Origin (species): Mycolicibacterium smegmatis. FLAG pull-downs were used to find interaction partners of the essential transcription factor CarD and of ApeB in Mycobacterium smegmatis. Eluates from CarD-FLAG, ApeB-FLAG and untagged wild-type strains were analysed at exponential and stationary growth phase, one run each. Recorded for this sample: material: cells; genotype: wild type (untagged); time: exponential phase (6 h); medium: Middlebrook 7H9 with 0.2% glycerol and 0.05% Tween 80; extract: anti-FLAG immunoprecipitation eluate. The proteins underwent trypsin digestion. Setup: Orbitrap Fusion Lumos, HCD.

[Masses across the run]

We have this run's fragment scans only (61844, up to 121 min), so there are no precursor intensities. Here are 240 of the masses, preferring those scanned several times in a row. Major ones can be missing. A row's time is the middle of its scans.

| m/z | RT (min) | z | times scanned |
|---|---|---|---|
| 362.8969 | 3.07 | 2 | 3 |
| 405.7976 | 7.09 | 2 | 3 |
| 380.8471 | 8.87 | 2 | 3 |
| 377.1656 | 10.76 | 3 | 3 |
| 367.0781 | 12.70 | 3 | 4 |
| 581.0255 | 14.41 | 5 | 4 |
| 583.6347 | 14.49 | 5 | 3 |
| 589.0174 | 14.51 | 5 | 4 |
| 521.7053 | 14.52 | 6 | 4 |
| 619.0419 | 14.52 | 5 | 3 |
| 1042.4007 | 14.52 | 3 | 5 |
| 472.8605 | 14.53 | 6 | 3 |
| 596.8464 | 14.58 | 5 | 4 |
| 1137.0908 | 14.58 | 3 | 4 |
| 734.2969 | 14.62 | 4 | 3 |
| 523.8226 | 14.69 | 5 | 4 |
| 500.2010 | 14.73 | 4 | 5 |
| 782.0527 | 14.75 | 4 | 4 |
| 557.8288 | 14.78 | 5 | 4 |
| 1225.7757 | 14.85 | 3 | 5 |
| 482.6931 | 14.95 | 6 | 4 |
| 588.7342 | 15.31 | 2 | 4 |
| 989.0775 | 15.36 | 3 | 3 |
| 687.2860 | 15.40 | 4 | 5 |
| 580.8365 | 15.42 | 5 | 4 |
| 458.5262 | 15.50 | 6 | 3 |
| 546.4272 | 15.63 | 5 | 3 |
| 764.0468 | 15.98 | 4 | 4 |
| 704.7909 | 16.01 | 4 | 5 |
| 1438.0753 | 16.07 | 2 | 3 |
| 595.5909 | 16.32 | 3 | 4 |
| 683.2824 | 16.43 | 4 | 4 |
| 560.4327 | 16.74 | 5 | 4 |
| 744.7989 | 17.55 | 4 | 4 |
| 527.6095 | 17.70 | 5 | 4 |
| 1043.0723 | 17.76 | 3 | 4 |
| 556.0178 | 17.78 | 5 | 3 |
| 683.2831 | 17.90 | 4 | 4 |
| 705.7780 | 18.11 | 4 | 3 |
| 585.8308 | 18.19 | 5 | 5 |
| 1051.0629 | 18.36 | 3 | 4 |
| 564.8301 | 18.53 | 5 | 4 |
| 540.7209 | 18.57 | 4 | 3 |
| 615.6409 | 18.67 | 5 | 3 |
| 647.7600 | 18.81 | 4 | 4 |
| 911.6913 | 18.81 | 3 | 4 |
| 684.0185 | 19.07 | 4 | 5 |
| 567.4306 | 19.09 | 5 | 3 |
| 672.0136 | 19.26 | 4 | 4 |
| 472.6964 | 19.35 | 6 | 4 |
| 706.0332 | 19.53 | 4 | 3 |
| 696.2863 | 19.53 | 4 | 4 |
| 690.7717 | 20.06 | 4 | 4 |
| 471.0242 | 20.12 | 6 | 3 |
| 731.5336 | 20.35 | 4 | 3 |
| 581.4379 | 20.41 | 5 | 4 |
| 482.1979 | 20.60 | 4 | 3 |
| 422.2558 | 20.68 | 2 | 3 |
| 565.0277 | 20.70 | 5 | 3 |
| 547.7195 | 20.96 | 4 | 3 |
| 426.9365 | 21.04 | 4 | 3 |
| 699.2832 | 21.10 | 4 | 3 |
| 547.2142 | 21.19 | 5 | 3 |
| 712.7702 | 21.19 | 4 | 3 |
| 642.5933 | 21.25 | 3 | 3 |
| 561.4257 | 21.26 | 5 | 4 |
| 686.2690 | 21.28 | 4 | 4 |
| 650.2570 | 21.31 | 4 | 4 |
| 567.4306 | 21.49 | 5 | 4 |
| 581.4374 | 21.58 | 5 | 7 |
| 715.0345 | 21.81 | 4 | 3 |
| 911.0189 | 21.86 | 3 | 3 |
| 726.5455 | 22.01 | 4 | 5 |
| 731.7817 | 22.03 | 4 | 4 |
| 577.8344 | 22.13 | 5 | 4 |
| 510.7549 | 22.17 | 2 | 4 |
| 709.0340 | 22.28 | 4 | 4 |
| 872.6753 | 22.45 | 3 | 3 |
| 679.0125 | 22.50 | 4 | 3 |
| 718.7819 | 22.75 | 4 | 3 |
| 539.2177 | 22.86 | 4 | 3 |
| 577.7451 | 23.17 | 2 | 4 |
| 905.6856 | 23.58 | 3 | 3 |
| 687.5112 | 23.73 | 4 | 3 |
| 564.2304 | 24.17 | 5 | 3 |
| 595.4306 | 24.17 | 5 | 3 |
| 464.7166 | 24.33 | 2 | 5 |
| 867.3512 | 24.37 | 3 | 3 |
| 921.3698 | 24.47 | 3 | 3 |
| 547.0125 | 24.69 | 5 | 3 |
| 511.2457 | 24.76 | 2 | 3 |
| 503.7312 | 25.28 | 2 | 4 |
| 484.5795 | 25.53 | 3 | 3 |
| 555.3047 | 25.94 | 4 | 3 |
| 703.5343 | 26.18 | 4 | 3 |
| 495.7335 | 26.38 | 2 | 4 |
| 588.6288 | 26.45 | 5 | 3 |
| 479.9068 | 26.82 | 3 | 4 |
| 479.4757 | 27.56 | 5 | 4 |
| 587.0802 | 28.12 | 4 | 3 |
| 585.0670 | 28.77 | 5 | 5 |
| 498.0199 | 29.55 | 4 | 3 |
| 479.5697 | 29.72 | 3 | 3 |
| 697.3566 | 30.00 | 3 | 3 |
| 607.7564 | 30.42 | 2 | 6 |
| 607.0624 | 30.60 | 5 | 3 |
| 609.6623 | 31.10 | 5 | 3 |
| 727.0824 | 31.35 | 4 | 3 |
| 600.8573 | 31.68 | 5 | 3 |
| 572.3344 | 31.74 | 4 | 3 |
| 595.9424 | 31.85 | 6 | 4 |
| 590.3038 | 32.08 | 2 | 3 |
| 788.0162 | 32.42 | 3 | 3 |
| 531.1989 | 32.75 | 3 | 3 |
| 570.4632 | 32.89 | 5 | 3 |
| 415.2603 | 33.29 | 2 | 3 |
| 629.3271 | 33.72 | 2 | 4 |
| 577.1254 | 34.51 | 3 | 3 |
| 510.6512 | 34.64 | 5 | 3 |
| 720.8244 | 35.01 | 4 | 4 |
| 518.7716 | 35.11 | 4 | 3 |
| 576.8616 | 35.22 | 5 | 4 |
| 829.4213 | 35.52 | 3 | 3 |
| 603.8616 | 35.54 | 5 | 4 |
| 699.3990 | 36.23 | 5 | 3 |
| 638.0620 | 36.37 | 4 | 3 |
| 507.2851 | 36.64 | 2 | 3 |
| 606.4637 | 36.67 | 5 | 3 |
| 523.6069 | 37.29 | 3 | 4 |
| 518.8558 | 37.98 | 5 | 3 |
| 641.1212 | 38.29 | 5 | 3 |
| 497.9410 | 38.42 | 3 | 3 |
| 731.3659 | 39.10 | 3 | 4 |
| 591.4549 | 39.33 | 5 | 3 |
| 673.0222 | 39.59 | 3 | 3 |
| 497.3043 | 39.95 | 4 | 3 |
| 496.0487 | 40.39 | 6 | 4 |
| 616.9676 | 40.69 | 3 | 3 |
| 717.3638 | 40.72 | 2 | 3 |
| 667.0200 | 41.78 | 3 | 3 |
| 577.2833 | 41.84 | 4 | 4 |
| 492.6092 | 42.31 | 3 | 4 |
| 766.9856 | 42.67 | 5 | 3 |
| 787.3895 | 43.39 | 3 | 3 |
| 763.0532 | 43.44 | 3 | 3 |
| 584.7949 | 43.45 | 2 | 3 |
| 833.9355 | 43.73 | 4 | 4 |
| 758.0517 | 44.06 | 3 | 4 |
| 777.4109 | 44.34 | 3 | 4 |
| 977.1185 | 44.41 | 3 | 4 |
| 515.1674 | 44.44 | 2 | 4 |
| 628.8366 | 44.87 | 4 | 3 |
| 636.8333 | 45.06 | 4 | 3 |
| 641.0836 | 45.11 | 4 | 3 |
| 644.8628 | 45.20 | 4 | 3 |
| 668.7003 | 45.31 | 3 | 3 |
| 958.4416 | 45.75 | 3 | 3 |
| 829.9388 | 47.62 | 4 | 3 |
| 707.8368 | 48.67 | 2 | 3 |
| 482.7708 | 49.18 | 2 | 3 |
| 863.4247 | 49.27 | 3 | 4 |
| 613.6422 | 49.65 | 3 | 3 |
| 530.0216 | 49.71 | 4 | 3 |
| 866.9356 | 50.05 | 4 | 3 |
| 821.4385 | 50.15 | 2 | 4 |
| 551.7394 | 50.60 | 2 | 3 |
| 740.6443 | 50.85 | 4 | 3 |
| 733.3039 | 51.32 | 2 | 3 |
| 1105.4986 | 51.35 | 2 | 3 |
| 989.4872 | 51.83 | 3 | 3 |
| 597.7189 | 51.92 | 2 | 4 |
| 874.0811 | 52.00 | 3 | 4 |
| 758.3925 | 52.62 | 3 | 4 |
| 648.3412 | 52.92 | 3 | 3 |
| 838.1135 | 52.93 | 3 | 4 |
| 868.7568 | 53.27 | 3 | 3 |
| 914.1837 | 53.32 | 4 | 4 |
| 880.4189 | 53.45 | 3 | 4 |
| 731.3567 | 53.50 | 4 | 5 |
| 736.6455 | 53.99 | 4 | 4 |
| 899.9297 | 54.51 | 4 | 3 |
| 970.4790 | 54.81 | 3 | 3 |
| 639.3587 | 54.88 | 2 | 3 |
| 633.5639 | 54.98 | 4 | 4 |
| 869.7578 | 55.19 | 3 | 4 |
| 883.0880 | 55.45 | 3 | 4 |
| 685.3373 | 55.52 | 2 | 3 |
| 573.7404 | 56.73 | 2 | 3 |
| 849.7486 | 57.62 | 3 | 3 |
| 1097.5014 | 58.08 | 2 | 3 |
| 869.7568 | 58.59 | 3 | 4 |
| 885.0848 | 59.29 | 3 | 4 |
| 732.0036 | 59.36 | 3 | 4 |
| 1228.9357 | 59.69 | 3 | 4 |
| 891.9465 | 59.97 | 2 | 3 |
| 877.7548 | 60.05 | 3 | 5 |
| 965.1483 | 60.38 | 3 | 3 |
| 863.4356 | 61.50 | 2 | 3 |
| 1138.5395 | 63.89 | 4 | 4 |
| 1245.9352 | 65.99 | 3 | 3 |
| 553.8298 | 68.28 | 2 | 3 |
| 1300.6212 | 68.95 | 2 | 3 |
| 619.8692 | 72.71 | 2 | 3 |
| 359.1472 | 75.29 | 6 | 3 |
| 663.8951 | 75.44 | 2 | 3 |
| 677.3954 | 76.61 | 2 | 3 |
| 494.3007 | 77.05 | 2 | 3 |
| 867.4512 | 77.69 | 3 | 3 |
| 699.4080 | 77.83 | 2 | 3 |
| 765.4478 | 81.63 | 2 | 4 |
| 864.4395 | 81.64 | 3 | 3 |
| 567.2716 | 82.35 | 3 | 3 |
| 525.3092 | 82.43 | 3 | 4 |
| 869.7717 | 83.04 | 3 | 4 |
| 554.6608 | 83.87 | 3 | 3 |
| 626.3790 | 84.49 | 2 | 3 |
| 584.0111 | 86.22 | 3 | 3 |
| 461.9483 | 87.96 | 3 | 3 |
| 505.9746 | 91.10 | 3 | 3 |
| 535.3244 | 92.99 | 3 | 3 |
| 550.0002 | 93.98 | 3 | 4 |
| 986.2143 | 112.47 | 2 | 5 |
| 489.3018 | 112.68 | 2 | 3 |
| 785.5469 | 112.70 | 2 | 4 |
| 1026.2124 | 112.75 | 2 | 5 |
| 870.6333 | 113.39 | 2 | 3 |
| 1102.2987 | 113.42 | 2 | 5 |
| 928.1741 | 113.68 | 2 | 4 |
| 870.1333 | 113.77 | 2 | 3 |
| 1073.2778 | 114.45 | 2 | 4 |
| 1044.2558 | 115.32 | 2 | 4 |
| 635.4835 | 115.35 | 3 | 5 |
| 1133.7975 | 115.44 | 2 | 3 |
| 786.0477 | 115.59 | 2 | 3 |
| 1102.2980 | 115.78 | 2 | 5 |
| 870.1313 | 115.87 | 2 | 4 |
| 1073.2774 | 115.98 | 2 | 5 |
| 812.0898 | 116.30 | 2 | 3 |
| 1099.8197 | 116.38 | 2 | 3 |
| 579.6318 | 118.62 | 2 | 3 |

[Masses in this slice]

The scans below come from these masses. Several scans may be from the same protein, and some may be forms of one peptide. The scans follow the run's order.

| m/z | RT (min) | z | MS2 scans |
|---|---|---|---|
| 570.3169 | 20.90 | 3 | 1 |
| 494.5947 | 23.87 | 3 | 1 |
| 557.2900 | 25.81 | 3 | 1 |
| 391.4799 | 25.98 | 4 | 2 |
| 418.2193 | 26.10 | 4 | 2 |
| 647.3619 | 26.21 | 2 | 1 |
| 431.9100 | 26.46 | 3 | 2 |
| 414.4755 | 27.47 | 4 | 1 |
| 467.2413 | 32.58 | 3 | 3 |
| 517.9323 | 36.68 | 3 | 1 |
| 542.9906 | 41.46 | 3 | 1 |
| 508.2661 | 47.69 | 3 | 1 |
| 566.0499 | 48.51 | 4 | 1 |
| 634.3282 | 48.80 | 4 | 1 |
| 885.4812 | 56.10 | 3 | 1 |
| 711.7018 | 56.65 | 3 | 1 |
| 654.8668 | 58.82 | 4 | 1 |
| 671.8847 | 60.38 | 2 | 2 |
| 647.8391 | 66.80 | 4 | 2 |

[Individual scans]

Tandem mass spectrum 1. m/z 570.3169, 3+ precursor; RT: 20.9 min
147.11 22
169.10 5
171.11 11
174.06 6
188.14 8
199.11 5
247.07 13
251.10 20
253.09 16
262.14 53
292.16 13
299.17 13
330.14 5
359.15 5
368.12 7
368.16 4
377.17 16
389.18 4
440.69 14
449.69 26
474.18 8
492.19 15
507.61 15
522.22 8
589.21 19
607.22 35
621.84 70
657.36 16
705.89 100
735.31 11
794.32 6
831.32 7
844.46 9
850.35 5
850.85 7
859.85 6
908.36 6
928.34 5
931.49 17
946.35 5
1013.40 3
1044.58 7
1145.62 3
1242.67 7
Explained peaks: [(147.11, "y1"), (169.10, "internal-PA"), (171.11, "b2"), (199.11, "internal-PT"), (299.17, "b3"), (621.84, "y12(2+)"), (657.36, "y13(2+)"), (705.89, "y14(2+)"), (844.46, "y8"), (931.49, "y9"), (1044.58, "y10"), (1145.62, "y11"), (1242.67, "y12")]
Rank 1: LGQPAPTLSGGEAQRVK
Est. probability: 0.99
Also possible: -
From: UvrABC system protein A (uvrA, A0QYW4)

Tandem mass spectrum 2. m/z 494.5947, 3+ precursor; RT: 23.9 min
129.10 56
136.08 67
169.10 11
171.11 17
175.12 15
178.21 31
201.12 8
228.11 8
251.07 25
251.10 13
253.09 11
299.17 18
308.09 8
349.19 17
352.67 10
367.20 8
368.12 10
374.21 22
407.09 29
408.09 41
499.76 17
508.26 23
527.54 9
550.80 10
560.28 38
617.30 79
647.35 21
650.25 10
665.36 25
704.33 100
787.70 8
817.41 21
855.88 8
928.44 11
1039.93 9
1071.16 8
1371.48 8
Compared with scan 1, the neutral mass is about 227.17 Da lighter. Recurring here: scan 1's b2 and b3. Moved by the same mass, divided by the ion's charge: that scan's y8 to 617.30 (y6 here), y9 to 704.33 (y7 here), y10 to 817.41 (y8 here), y12(2+) to 508.26 (y10(2+) here).
Explained peaks: [(169.10, "internal-PA"), (171.11, "b2"), (175.12, "y1"), (201.12, "internal-LS"), (299.17, "b3"), (352.67, "y7(2+)"), (367.20, "internal-PAPT"), (374.21, "y3"), (508.26, "y10(2+)"), (560.28, "y5"), (617.30, "y6"), (647.35, "b7-18"), (665.36, "b7"), (704.33, "y7"), (817.41, "y8")]
Rank 1: LGQPAPTLSGGEAQR
Est. probability: 0.99
Also possible: -
From: UvrABC system protein A (uvrA, A0QYW4)

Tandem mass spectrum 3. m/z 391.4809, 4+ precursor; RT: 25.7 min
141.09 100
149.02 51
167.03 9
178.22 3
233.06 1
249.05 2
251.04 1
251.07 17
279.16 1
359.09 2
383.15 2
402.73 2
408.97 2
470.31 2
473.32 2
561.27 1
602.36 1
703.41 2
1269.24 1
Explained peaks: [(402.73, "y7(2+)"), (470.31, "b4"), (473.32, "y4"), (602.36, "y5"), (703.41, "y6")]
Rank 1: IRSLFAATTEAKVR
Est. probability: 0.90
Also possible: -
From: UvrABC system protein A (uvrA, A0QYW4)

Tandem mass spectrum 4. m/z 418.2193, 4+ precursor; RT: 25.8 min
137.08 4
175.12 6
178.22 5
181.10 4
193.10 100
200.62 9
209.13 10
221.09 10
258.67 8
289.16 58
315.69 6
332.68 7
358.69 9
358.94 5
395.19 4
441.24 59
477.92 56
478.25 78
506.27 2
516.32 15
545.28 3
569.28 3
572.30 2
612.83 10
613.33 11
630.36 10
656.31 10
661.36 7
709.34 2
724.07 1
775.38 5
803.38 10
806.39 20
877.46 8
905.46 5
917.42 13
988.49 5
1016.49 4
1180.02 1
Explained peaks: [(175.12, "y1"), (193.10, "a2"), (200.62, "y4-17(2+)"), (209.13, "y4(2+)"), (221.09, "b2"), (258.67, "y5(2+)"), (289.16, "y3"), (315.69, "y6(2+)"), (395.19, "b7-17(2+)"), (441.24, "y12(3+)"), (506.27, "y9(2+)"), (516.32, "y5"), (545.28, "internal-PGRFS"), (612.83, "y11(2+)"), (613.33, "y6-17"), (630.36, "y6"), (661.36, "y12(2+)"), (806.39, "b7")]
Rank 1: GYQPGRFSFNVKGGR
Est. probability: 0.99
Also possible: -
From: UvrABC system protein A (uvrA, A0QYW4)

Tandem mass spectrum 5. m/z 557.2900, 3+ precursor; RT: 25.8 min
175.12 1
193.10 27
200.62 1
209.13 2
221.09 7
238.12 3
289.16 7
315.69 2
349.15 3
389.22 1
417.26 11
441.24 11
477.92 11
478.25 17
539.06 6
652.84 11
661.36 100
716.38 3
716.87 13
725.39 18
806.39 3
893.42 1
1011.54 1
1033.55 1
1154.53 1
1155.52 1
The same neutral mass as scan 4, at another charge and at about the same time. Recurring here: scan 4's b2, b7, y1, y3, y4(2+), y6(2+), y12(2+) and y12(3+).
Explained peaks: [(175.12, "y1"), (193.10, "a2"), (200.62, "y4-17(2+)"), (209.13, "y4(2+)"), (221.09, "b2"), (289.16, "y3"), (315.69, "y6(2+)"), (349.15, "b3"), (389.22, "y7(2+)"), (417.26, "y4"), (441.24, "y12(3+)"), (652.84, "y12-17(2+)"), (661.36, "y12(2+)"), (716.38, "y13-18(2+)"), (716.87, "y13-17(2+)"), (725.39, "y13(2+)"), (806.39, "b7"), (893.42, "b8"), (1011.54, "y9"), (1154.53, "b10"), (1155.52, "b10 M+1")]
Rank 1: GYQPGRFSFNVKGGR
Est. probability: 0.99
Also possible: -
From: UvrABC system protein A (uvrA, A0QYW4)

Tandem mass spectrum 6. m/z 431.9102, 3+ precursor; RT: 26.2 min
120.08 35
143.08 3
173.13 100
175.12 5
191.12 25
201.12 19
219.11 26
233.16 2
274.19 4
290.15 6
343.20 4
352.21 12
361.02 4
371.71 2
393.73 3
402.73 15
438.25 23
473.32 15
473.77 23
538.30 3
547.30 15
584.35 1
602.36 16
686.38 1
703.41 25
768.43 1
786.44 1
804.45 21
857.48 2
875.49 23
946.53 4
Relative to scan 3, the neutral mass is about 269.19 Da lighter. Recurring here: that scan's y4, y5, y6 and y7(2+). Shifted by that mass: scan 3's b4 to 201.12 (b2 here).
Explained peaks: [(120.08, "F immonium"), (143.08, "internal-AA"), (173.13, "a2"), (175.12, "y1"), (191.12, "internal-FA-28"), (201.12, "b2"), (219.11, "internal-FA"), (274.19, "y2"), (290.15, "internal-FAA"), (343.20, "y6-18(2+)"), (352.21, "y6(2+)"), (393.73, "y7-18(2+)"), (402.73, "y7(2+)"), (438.25, "y8(2+)"), (473.32, "y4"), (473.77, "y9(2+)"), (538.30, "y10-18(2+)"), (547.30, "y10(2+)"), (584.35, "y5-18"), (602.36, "y5"), (686.38, "y6-17"), (703.41, "y6"), (786.44, "y7-18"), (804.45, "y7"), (857.48, "y8-18"), (875.49, "y8"), (946.53, "y9")]
Rank 1: SLFAATTEAKVR
Est. probability: 0.99
Also possible: -
From: UvrABC system protein A (uvrA, A0QYW4)

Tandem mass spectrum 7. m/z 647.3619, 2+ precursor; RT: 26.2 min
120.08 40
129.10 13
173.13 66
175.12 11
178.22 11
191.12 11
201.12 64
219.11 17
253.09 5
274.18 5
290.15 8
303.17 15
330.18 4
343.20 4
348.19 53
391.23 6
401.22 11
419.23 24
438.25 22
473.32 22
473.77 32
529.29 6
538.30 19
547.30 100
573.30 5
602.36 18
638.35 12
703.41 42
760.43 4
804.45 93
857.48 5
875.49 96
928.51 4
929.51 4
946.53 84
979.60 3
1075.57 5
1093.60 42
Same neutral mass as scan 6, in a different charge state and at about the same time. Shared peaks include that scan's y5, y6, y7, y8, y8(2+), y9, y9(2+) and y10(2+).
Explained peaks: [(120.08, "F immonium"), (173.13, "a2"), (175.12, "y1"), (191.12, "internal-FA-28"), (201.12, "b2"), (219.11, "internal-FA"), (274.18, "y2"), (290.15, "internal-FAA"), (330.18, "b3-18"), (343.20, "y6-18(2+)"), (348.19, "b3"), (391.23, "a4"), (401.22, "b4-18"), (419.23, "b4"), (438.25, "y8(2+)"), (473.32, "y4"), (473.77, "y9(2+)"), (538.30, "y10-18(2+)"), (547.30, "y10(2+)"), (573.30, "b6-18"), (602.36, "y5"), (638.35, "prec-18(2+)"), (703.41, "y6"), (804.45, "y7"), (857.48, "y8-18"), (875.49, "y8"), (928.51, "y9-18"), (929.51, "y9-18 M+1"), (946.53, "y9"), (1093.60, "y10")]
Rank 1: SLFAATTEAKVR
Est. probability: 0.99
Also possible: -
From: UvrABC system protein A (uvrA, A0QYW4)

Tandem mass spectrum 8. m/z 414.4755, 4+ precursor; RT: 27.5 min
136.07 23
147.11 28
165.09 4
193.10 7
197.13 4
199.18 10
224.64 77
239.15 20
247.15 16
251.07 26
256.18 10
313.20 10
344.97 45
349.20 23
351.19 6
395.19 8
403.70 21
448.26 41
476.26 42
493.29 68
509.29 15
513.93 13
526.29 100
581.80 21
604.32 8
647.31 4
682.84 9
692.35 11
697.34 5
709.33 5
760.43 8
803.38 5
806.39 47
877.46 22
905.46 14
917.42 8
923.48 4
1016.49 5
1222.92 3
Explained peaks: [(136.07, "Y immonium"), (147.11, "y1"), (239.15, "b2-17"), (256.18, "b2"), (313.20, "b3"), (448.26, "a4"), (476.26, "b4"), (526.29, "y9(2+)"), (581.80, "y10-17(2+)"), (604.32, "b5"), (692.35, "internal-PGRFSF")]
Rank 1: VRGYQPGRFSFNVK
Est. probability: 0.90
Also possible: -
From: UvrABC system protein A (uvrA, A0QYW4)

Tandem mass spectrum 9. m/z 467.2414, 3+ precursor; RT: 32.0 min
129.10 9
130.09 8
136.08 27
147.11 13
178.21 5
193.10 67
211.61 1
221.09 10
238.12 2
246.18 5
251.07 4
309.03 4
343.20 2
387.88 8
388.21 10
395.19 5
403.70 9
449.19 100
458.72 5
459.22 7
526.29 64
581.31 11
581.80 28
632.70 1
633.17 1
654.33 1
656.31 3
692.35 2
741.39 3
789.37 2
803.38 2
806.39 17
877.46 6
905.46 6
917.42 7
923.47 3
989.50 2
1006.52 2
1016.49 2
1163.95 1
Against scan 8, this peptide measures about 255.17 Da lighter. Recurring here: scan 8's y1 and y9(2+). Shifted by that mass: that scan's b4 to 221.09 (b2 here).
Explained peaks: [(129.10, "y1-18"), (130.09, "y1-17"), (136.08, "Y immonium"), (147.11, "y1"), (193.10, "a2"), (221.09, "b2"), (246.18, "y2"), (343.20, "y3-17"), (395.19, "b7-17(2+)"), (403.70, "b7(2+)"), (526.29, "y9(2+)"), (581.31, "y10-18(2+)"), (581.80, "y10-17(2+)"), (692.35, "internal-PGRFSF"), (741.39, "y6"), (789.37, "b7-17"), (806.39, "b7")]
Rank 1: GYQPGRFSFNVK
Est. probability: 0.99
Also possible: -
From: UvrABC system protein A (uvrA, A0QYW4)

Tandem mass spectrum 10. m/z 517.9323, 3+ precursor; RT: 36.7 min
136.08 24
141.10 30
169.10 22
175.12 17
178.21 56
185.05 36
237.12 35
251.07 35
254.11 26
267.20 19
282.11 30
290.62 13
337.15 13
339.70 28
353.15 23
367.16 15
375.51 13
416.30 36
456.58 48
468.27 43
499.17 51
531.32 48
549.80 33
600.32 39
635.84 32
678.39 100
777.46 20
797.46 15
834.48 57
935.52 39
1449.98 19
Explained peaks: [(136.08, "Y immonium"), (141.10, "internal-PA-28"), (169.10, "internal-PA"), (175.12, "y1"), (185.05, "b2"), (254.11, "a3"), (282.11, "b3"), (339.70, "y5(2+)"), (353.15, "b4"), (367.16, "internal-N[Ammonia-loss]PAT"), (416.30, "y3"), (456.58, "y12(3+)"), (468.27, "y8(2+)"), (531.32, "y4"), (549.80, "y9(2+)"), (600.32, "y10(2+)"), (635.84, "y11(2+)"), (678.39, "y5"), (777.46, "y6"), (834.48, "y7"), (935.52, "y8")]
Rank 1: SN[Ammonia-loss]PATYTGVFDKIR
Est. probability: 0.75
Also possible: something unlisted (0.25)
From: UvrABC system protein A (uvrA, A0QYW4), if the peptide is right

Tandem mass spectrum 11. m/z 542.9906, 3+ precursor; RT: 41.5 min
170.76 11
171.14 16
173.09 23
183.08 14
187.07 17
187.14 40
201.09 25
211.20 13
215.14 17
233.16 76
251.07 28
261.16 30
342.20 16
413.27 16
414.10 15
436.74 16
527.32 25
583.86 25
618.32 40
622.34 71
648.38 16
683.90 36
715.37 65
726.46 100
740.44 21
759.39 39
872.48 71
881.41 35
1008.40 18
Explained peaks: [(233.16, "a2"), (261.16, "b2"), (342.20, "internal-LLD"), (413.27, "y7(2+)"), (527.32, "y9(2+)"), (583.86, "y10(2+)"), (648.38, "y11(2+)"), (683.90, "y12(2+)"), (726.46, "y6"), (740.44, "y13(2+)")]
Rank 1: FLAELLDVPTPKRK
Est. probability: 0.99
Also possible: -
From: UvrABC system protein A (uvrA, A0QYW4)

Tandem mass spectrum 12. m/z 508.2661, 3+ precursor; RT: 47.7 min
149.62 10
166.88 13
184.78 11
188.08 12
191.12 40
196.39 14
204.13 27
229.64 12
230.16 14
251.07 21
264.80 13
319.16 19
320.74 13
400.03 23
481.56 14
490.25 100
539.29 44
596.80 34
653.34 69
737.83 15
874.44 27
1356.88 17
Explained peaks: -
Rank 1: unidentified

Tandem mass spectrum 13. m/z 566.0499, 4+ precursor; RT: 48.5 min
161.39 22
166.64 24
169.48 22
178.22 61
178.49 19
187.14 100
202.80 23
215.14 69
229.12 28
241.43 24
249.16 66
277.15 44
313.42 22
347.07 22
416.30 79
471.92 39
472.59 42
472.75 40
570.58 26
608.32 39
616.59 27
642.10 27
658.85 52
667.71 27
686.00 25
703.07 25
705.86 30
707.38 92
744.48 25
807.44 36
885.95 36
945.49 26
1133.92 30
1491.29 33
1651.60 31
Explained peaks: [(187.14, "a2"), (215.14, "b2"), (229.12, "internal-LD"), (249.16, "internal-IY-28"), (277.15, "internal-IY"), (416.30, "y3"), (471.92, "y12(3+)"), (472.75, "y7(2+)"), (608.32, "y10(2+)"), (658.85, "y11(2+)"), (707.38, "y12(2+)"), (807.44, "y6"), (885.95, "y15(2+)"), (945.49, "b8")]
Rank 1: TIYILDEPTTGLHFEDIRK
Est. probability: 0.90
Also possible: -
From: UvrABC system protein A (uvrA, A0QYW4)

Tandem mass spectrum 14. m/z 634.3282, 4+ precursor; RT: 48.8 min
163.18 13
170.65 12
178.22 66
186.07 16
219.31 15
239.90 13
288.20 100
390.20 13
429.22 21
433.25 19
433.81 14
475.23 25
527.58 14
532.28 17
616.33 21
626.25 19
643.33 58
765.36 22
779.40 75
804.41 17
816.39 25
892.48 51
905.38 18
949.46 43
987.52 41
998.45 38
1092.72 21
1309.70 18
Explained peaks: [(288.20, "y2"), (390.20, "b7(2+)"), (429.22, "y11(3+)"), (616.33, "b6"), (643.33, "y11(2+)"), (765.36, "y13(2+)"), (779.40, "b7"), (816.39, "y6"), (892.48, "b8")]
Rank 1: STGRTIYILDEPTTGLHFEDIR
Est. probability: 0.90
Also possible: -
From: UvrABC system protein A (uvrA, A0QYW4)

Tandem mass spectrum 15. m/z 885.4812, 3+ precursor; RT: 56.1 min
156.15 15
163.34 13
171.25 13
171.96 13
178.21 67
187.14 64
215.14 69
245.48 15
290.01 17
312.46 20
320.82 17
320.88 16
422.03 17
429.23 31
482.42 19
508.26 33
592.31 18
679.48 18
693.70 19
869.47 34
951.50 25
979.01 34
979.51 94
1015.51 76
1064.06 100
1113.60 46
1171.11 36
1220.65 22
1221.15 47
Explained peaks: [(187.14, "a2"), (215.14, "b2"), (429.23, "b4"), (508.26, "y10(2+)"), (592.31, "y12(2+)"), (979.01, "y19(2+)"), (1015.51, "y10"), (1064.06, "y21(2+)"), (1113.60, "y22(2+)"), (1171.11, "y23(2+)"), (1220.65, "y24(2+)"), (1221.15, "y24(2+) M+1")]
Rank 1: TLVDVGLGYVRLGQPAPTLSGGEAQR
Est. probability: 0.90
Also possible: -
From: UvrABC system protein A (uvrA, A0QYW4)

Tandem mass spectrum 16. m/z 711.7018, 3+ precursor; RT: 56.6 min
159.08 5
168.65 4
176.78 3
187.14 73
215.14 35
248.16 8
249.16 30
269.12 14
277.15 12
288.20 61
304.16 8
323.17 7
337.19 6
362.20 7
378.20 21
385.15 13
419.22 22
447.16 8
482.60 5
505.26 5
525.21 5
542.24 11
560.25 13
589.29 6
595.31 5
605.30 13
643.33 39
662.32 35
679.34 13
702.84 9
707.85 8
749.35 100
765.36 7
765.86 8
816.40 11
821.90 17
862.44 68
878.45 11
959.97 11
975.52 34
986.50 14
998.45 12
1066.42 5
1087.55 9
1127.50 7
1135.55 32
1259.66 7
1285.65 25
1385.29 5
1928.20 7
Compared with scan 13, the neutral mass is about 128.09 Da lighter. The peaks in common include that scan's b2. Shifted by that mass, divided by the ion's charge: that scan's y3 to 288.20 (y2 here), y6 to 679.34 (y5 here), y12(2+) to 643.33 (y11(2+) here), y15(2+) to 821.90 (y14(2+) here).
Explained peaks: [(159.08, "internal-TG"), (187.14, "a2"), (215.14, "b2"), (249.16, "internal-IY-28"), (277.15, "internal-IY"), (288.20, "y2"), (378.20, "b3"), (505.26, "internal-YILD"), (643.33, "y11(2+)"), (679.34, "y5"), (707.85, "y12(2+)"), (765.36, "y13(2+)"), (765.86, "y13(2+) M+1"), (816.40, "y6"), (821.90, "y14(2+)"), (878.45, "y15(2+)"), (959.97, "y16(2+)"), (986.50, "y8"), (1087.55, "y9"), (1285.65, "y11")]
Rank 1: TIYILDEPTTGLHFEDIR
Est. probability: 0.99
Also possible: -
From: UvrABC system protein A (uvrA, A0QYW4)

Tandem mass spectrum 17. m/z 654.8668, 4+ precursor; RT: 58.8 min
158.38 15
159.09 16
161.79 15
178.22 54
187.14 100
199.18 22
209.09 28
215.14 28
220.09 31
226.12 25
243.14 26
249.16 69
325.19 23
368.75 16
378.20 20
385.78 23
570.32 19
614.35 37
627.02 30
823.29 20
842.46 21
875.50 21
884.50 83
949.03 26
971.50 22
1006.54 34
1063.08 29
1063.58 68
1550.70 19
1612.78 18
Explained peaks: [(187.14, "y3(2+)"), (215.14, "b2"), (378.20, "b3"), (385.78, "y6(2+)"), (875.50, "y15-18(2+)"), (884.50, "y15(2+)"), (949.03, "y16(2+)"), (1006.54, "y17(2+)"), (1063.08, "y18(2+)"), (1063.58, "y18(2+) M+1")]
Rank 1: TIYILDEPTTGLHFEDIRKLLK picked at isotope +1
Est. probability: 0.90
Also possible: -
From: UvrABC system protein A (uvrA, A0QYW4)

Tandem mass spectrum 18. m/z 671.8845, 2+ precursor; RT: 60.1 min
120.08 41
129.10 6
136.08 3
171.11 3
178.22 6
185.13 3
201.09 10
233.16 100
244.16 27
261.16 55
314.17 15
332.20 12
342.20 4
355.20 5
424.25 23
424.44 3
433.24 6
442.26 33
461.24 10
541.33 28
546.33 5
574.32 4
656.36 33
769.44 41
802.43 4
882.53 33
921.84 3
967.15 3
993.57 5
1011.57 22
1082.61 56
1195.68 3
Explained peaks: [(120.08, "F immonium"), (129.10, "y1-18"), (185.13, "internal-LA"), (201.09, "internal-AE"), (233.16, "a2"), (244.16, "y2"), (261.16, "b2"), (314.17, "internal-LAE"), (332.20, "b3"), (342.20, "internal-LLD"), (424.25, "y4-18"), (433.24, "a4"), (442.26, "y4"), (461.24, "b4"), (541.33, "y5"), (546.33, "a5"), (574.32, "b5"), (656.36, "y6"), (769.44, "y7"), (802.43, "b7"), (882.53, "y8"), (993.57, "y9-18"), (1011.57, "y9"), (1082.61, "y10")]
Rank 1: FLAELLDVPTPK
Est. probability: 0.99
Also possible: -
From: UvrABC system protein A (uvrA, A0QYW4)

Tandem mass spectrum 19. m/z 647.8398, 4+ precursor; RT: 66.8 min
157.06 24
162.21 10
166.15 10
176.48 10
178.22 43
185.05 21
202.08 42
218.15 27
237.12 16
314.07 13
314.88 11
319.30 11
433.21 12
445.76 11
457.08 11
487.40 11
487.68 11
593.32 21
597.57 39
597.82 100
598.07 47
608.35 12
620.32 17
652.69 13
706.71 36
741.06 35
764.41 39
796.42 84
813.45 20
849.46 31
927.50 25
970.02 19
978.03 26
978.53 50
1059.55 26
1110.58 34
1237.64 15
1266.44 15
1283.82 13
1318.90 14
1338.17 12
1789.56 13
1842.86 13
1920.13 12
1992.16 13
Explained peaks: [(185.05, "b2-17"), (202.08, "b2"), (218.15, "y2"), (433.21, "internal-PATY"), (597.57, "y22(4+)"), (597.82, "y11(2+)"), (620.32, "y6"), (706.71, "y19(3+)"), (796.42, "y22(3+)"), (849.46, "y15(2+)"), (927.50, "y17(2+)"), (978.03, "y18(2+)"), (978.53, "y18(2+) M+1"), (1059.55, "y19(2+)")]
Rank 1: SNPATYTGVFDKIRSLFAATTEAK
Est. probability: 0.90
Also possible: -
From: UvrABC system protein A (uvrA, A0QYW4)

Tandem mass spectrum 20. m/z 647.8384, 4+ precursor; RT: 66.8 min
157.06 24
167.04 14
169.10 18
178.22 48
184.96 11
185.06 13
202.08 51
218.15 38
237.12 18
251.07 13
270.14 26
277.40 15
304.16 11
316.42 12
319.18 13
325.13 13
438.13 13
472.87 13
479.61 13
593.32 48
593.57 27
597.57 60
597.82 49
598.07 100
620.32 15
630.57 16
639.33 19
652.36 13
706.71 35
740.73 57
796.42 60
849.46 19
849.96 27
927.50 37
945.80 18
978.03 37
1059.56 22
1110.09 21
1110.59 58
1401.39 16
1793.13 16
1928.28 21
Same precursor as scan 19 and at about the same time. The peaks in common include scan 19's y11(2+), y15(2+), y17(2+), y18(2+), y19(2+), y19(3+), y22(3+) and y22(4+).
Explained peaks: [(185.06, "b2-17"), (202.08, "b2"), (218.15, "y2"), (270.14, "internal-PAT"), (304.16, "internal-GVF"), (597.57, "y22(4+)"), (597.82, "y11(2+)"), (620.32, "y6"), (652.36, "y18(3+)"), (706.71, "y19(3+)"), (796.42, "y22(3+)"), (849.46, "y15(2+)"), (849.96, "y15(2+) M+1"), (927.50, "y17(2+)"), (978.03, "y18(2+)"), (1059.56, "y19(2+)"), (1110.09, "y20(2+)")]
Rank 1: SNPATYTGVFDKIRSLFAATTEAK
Est. probability: 0.90
Also possible: -
From: UvrABC system protein A (uvrA, A0QYW4)

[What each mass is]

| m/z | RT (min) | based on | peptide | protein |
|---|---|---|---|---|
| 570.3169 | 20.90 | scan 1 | LGQPAPTLSGGEAQRVK | uvrA |
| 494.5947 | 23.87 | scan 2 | LGQPAPTLSGGEAQR | uvrA |
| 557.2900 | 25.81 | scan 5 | GYQPGRFSFNVKGGR | uvrA |
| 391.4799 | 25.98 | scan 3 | IRSLFAATTEAKVR | uvrA |
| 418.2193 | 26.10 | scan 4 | GYQPGRFSFNVKGGR | uvrA |
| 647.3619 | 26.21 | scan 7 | SLFAATTEAKVR | uvrA |
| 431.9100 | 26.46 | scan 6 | SLFAATTEAKVR | uvrA |
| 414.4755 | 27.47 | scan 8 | VRGYQPGRFSFNVK | uvrA |
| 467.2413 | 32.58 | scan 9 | GYQPGRFSFNVK | uvrA |
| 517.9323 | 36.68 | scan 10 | SN[Ammonia-loss]PATYTGVFDKIR (uncertain) | uvrA, if the peptide is right |
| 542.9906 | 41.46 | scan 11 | FLAELLDVPTPKRK | uvrA |
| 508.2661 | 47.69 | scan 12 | no label | - |
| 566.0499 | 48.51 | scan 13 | TIYILDEPTTGLHFEDIRK | uvrA |
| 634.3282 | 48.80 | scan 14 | STGRTIYILDEPTTGLHFEDIR | uvrA |
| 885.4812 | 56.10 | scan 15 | TLVDVGLGYVRLGQPAPTLSGGEAQR | uvrA |
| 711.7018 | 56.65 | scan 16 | TIYILDEPTTGLHFEDIR | uvrA |
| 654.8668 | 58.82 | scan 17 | TIYILDEPTTGLHFEDIRKLLK picked at isotope +1 | uvrA |
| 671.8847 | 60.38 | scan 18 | FLAELLDVPTPK | uvrA |
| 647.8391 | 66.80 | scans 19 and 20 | SNPATYTGVFDKIRSLFAATTEAK | uvrA |

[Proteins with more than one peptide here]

- Scans 1, 2, 3, 4, 5, 6, 7, 8, 9, 11, 13, 14, 15, 16, 17, 18, 19 and 20: 15 peptides of UvrABC system protein A (uvrA, A0QYW4). These scans cover residues 709-749, 822-849, 858-883 and 945-958 of its 964 residues. Scan 10 may belong here too.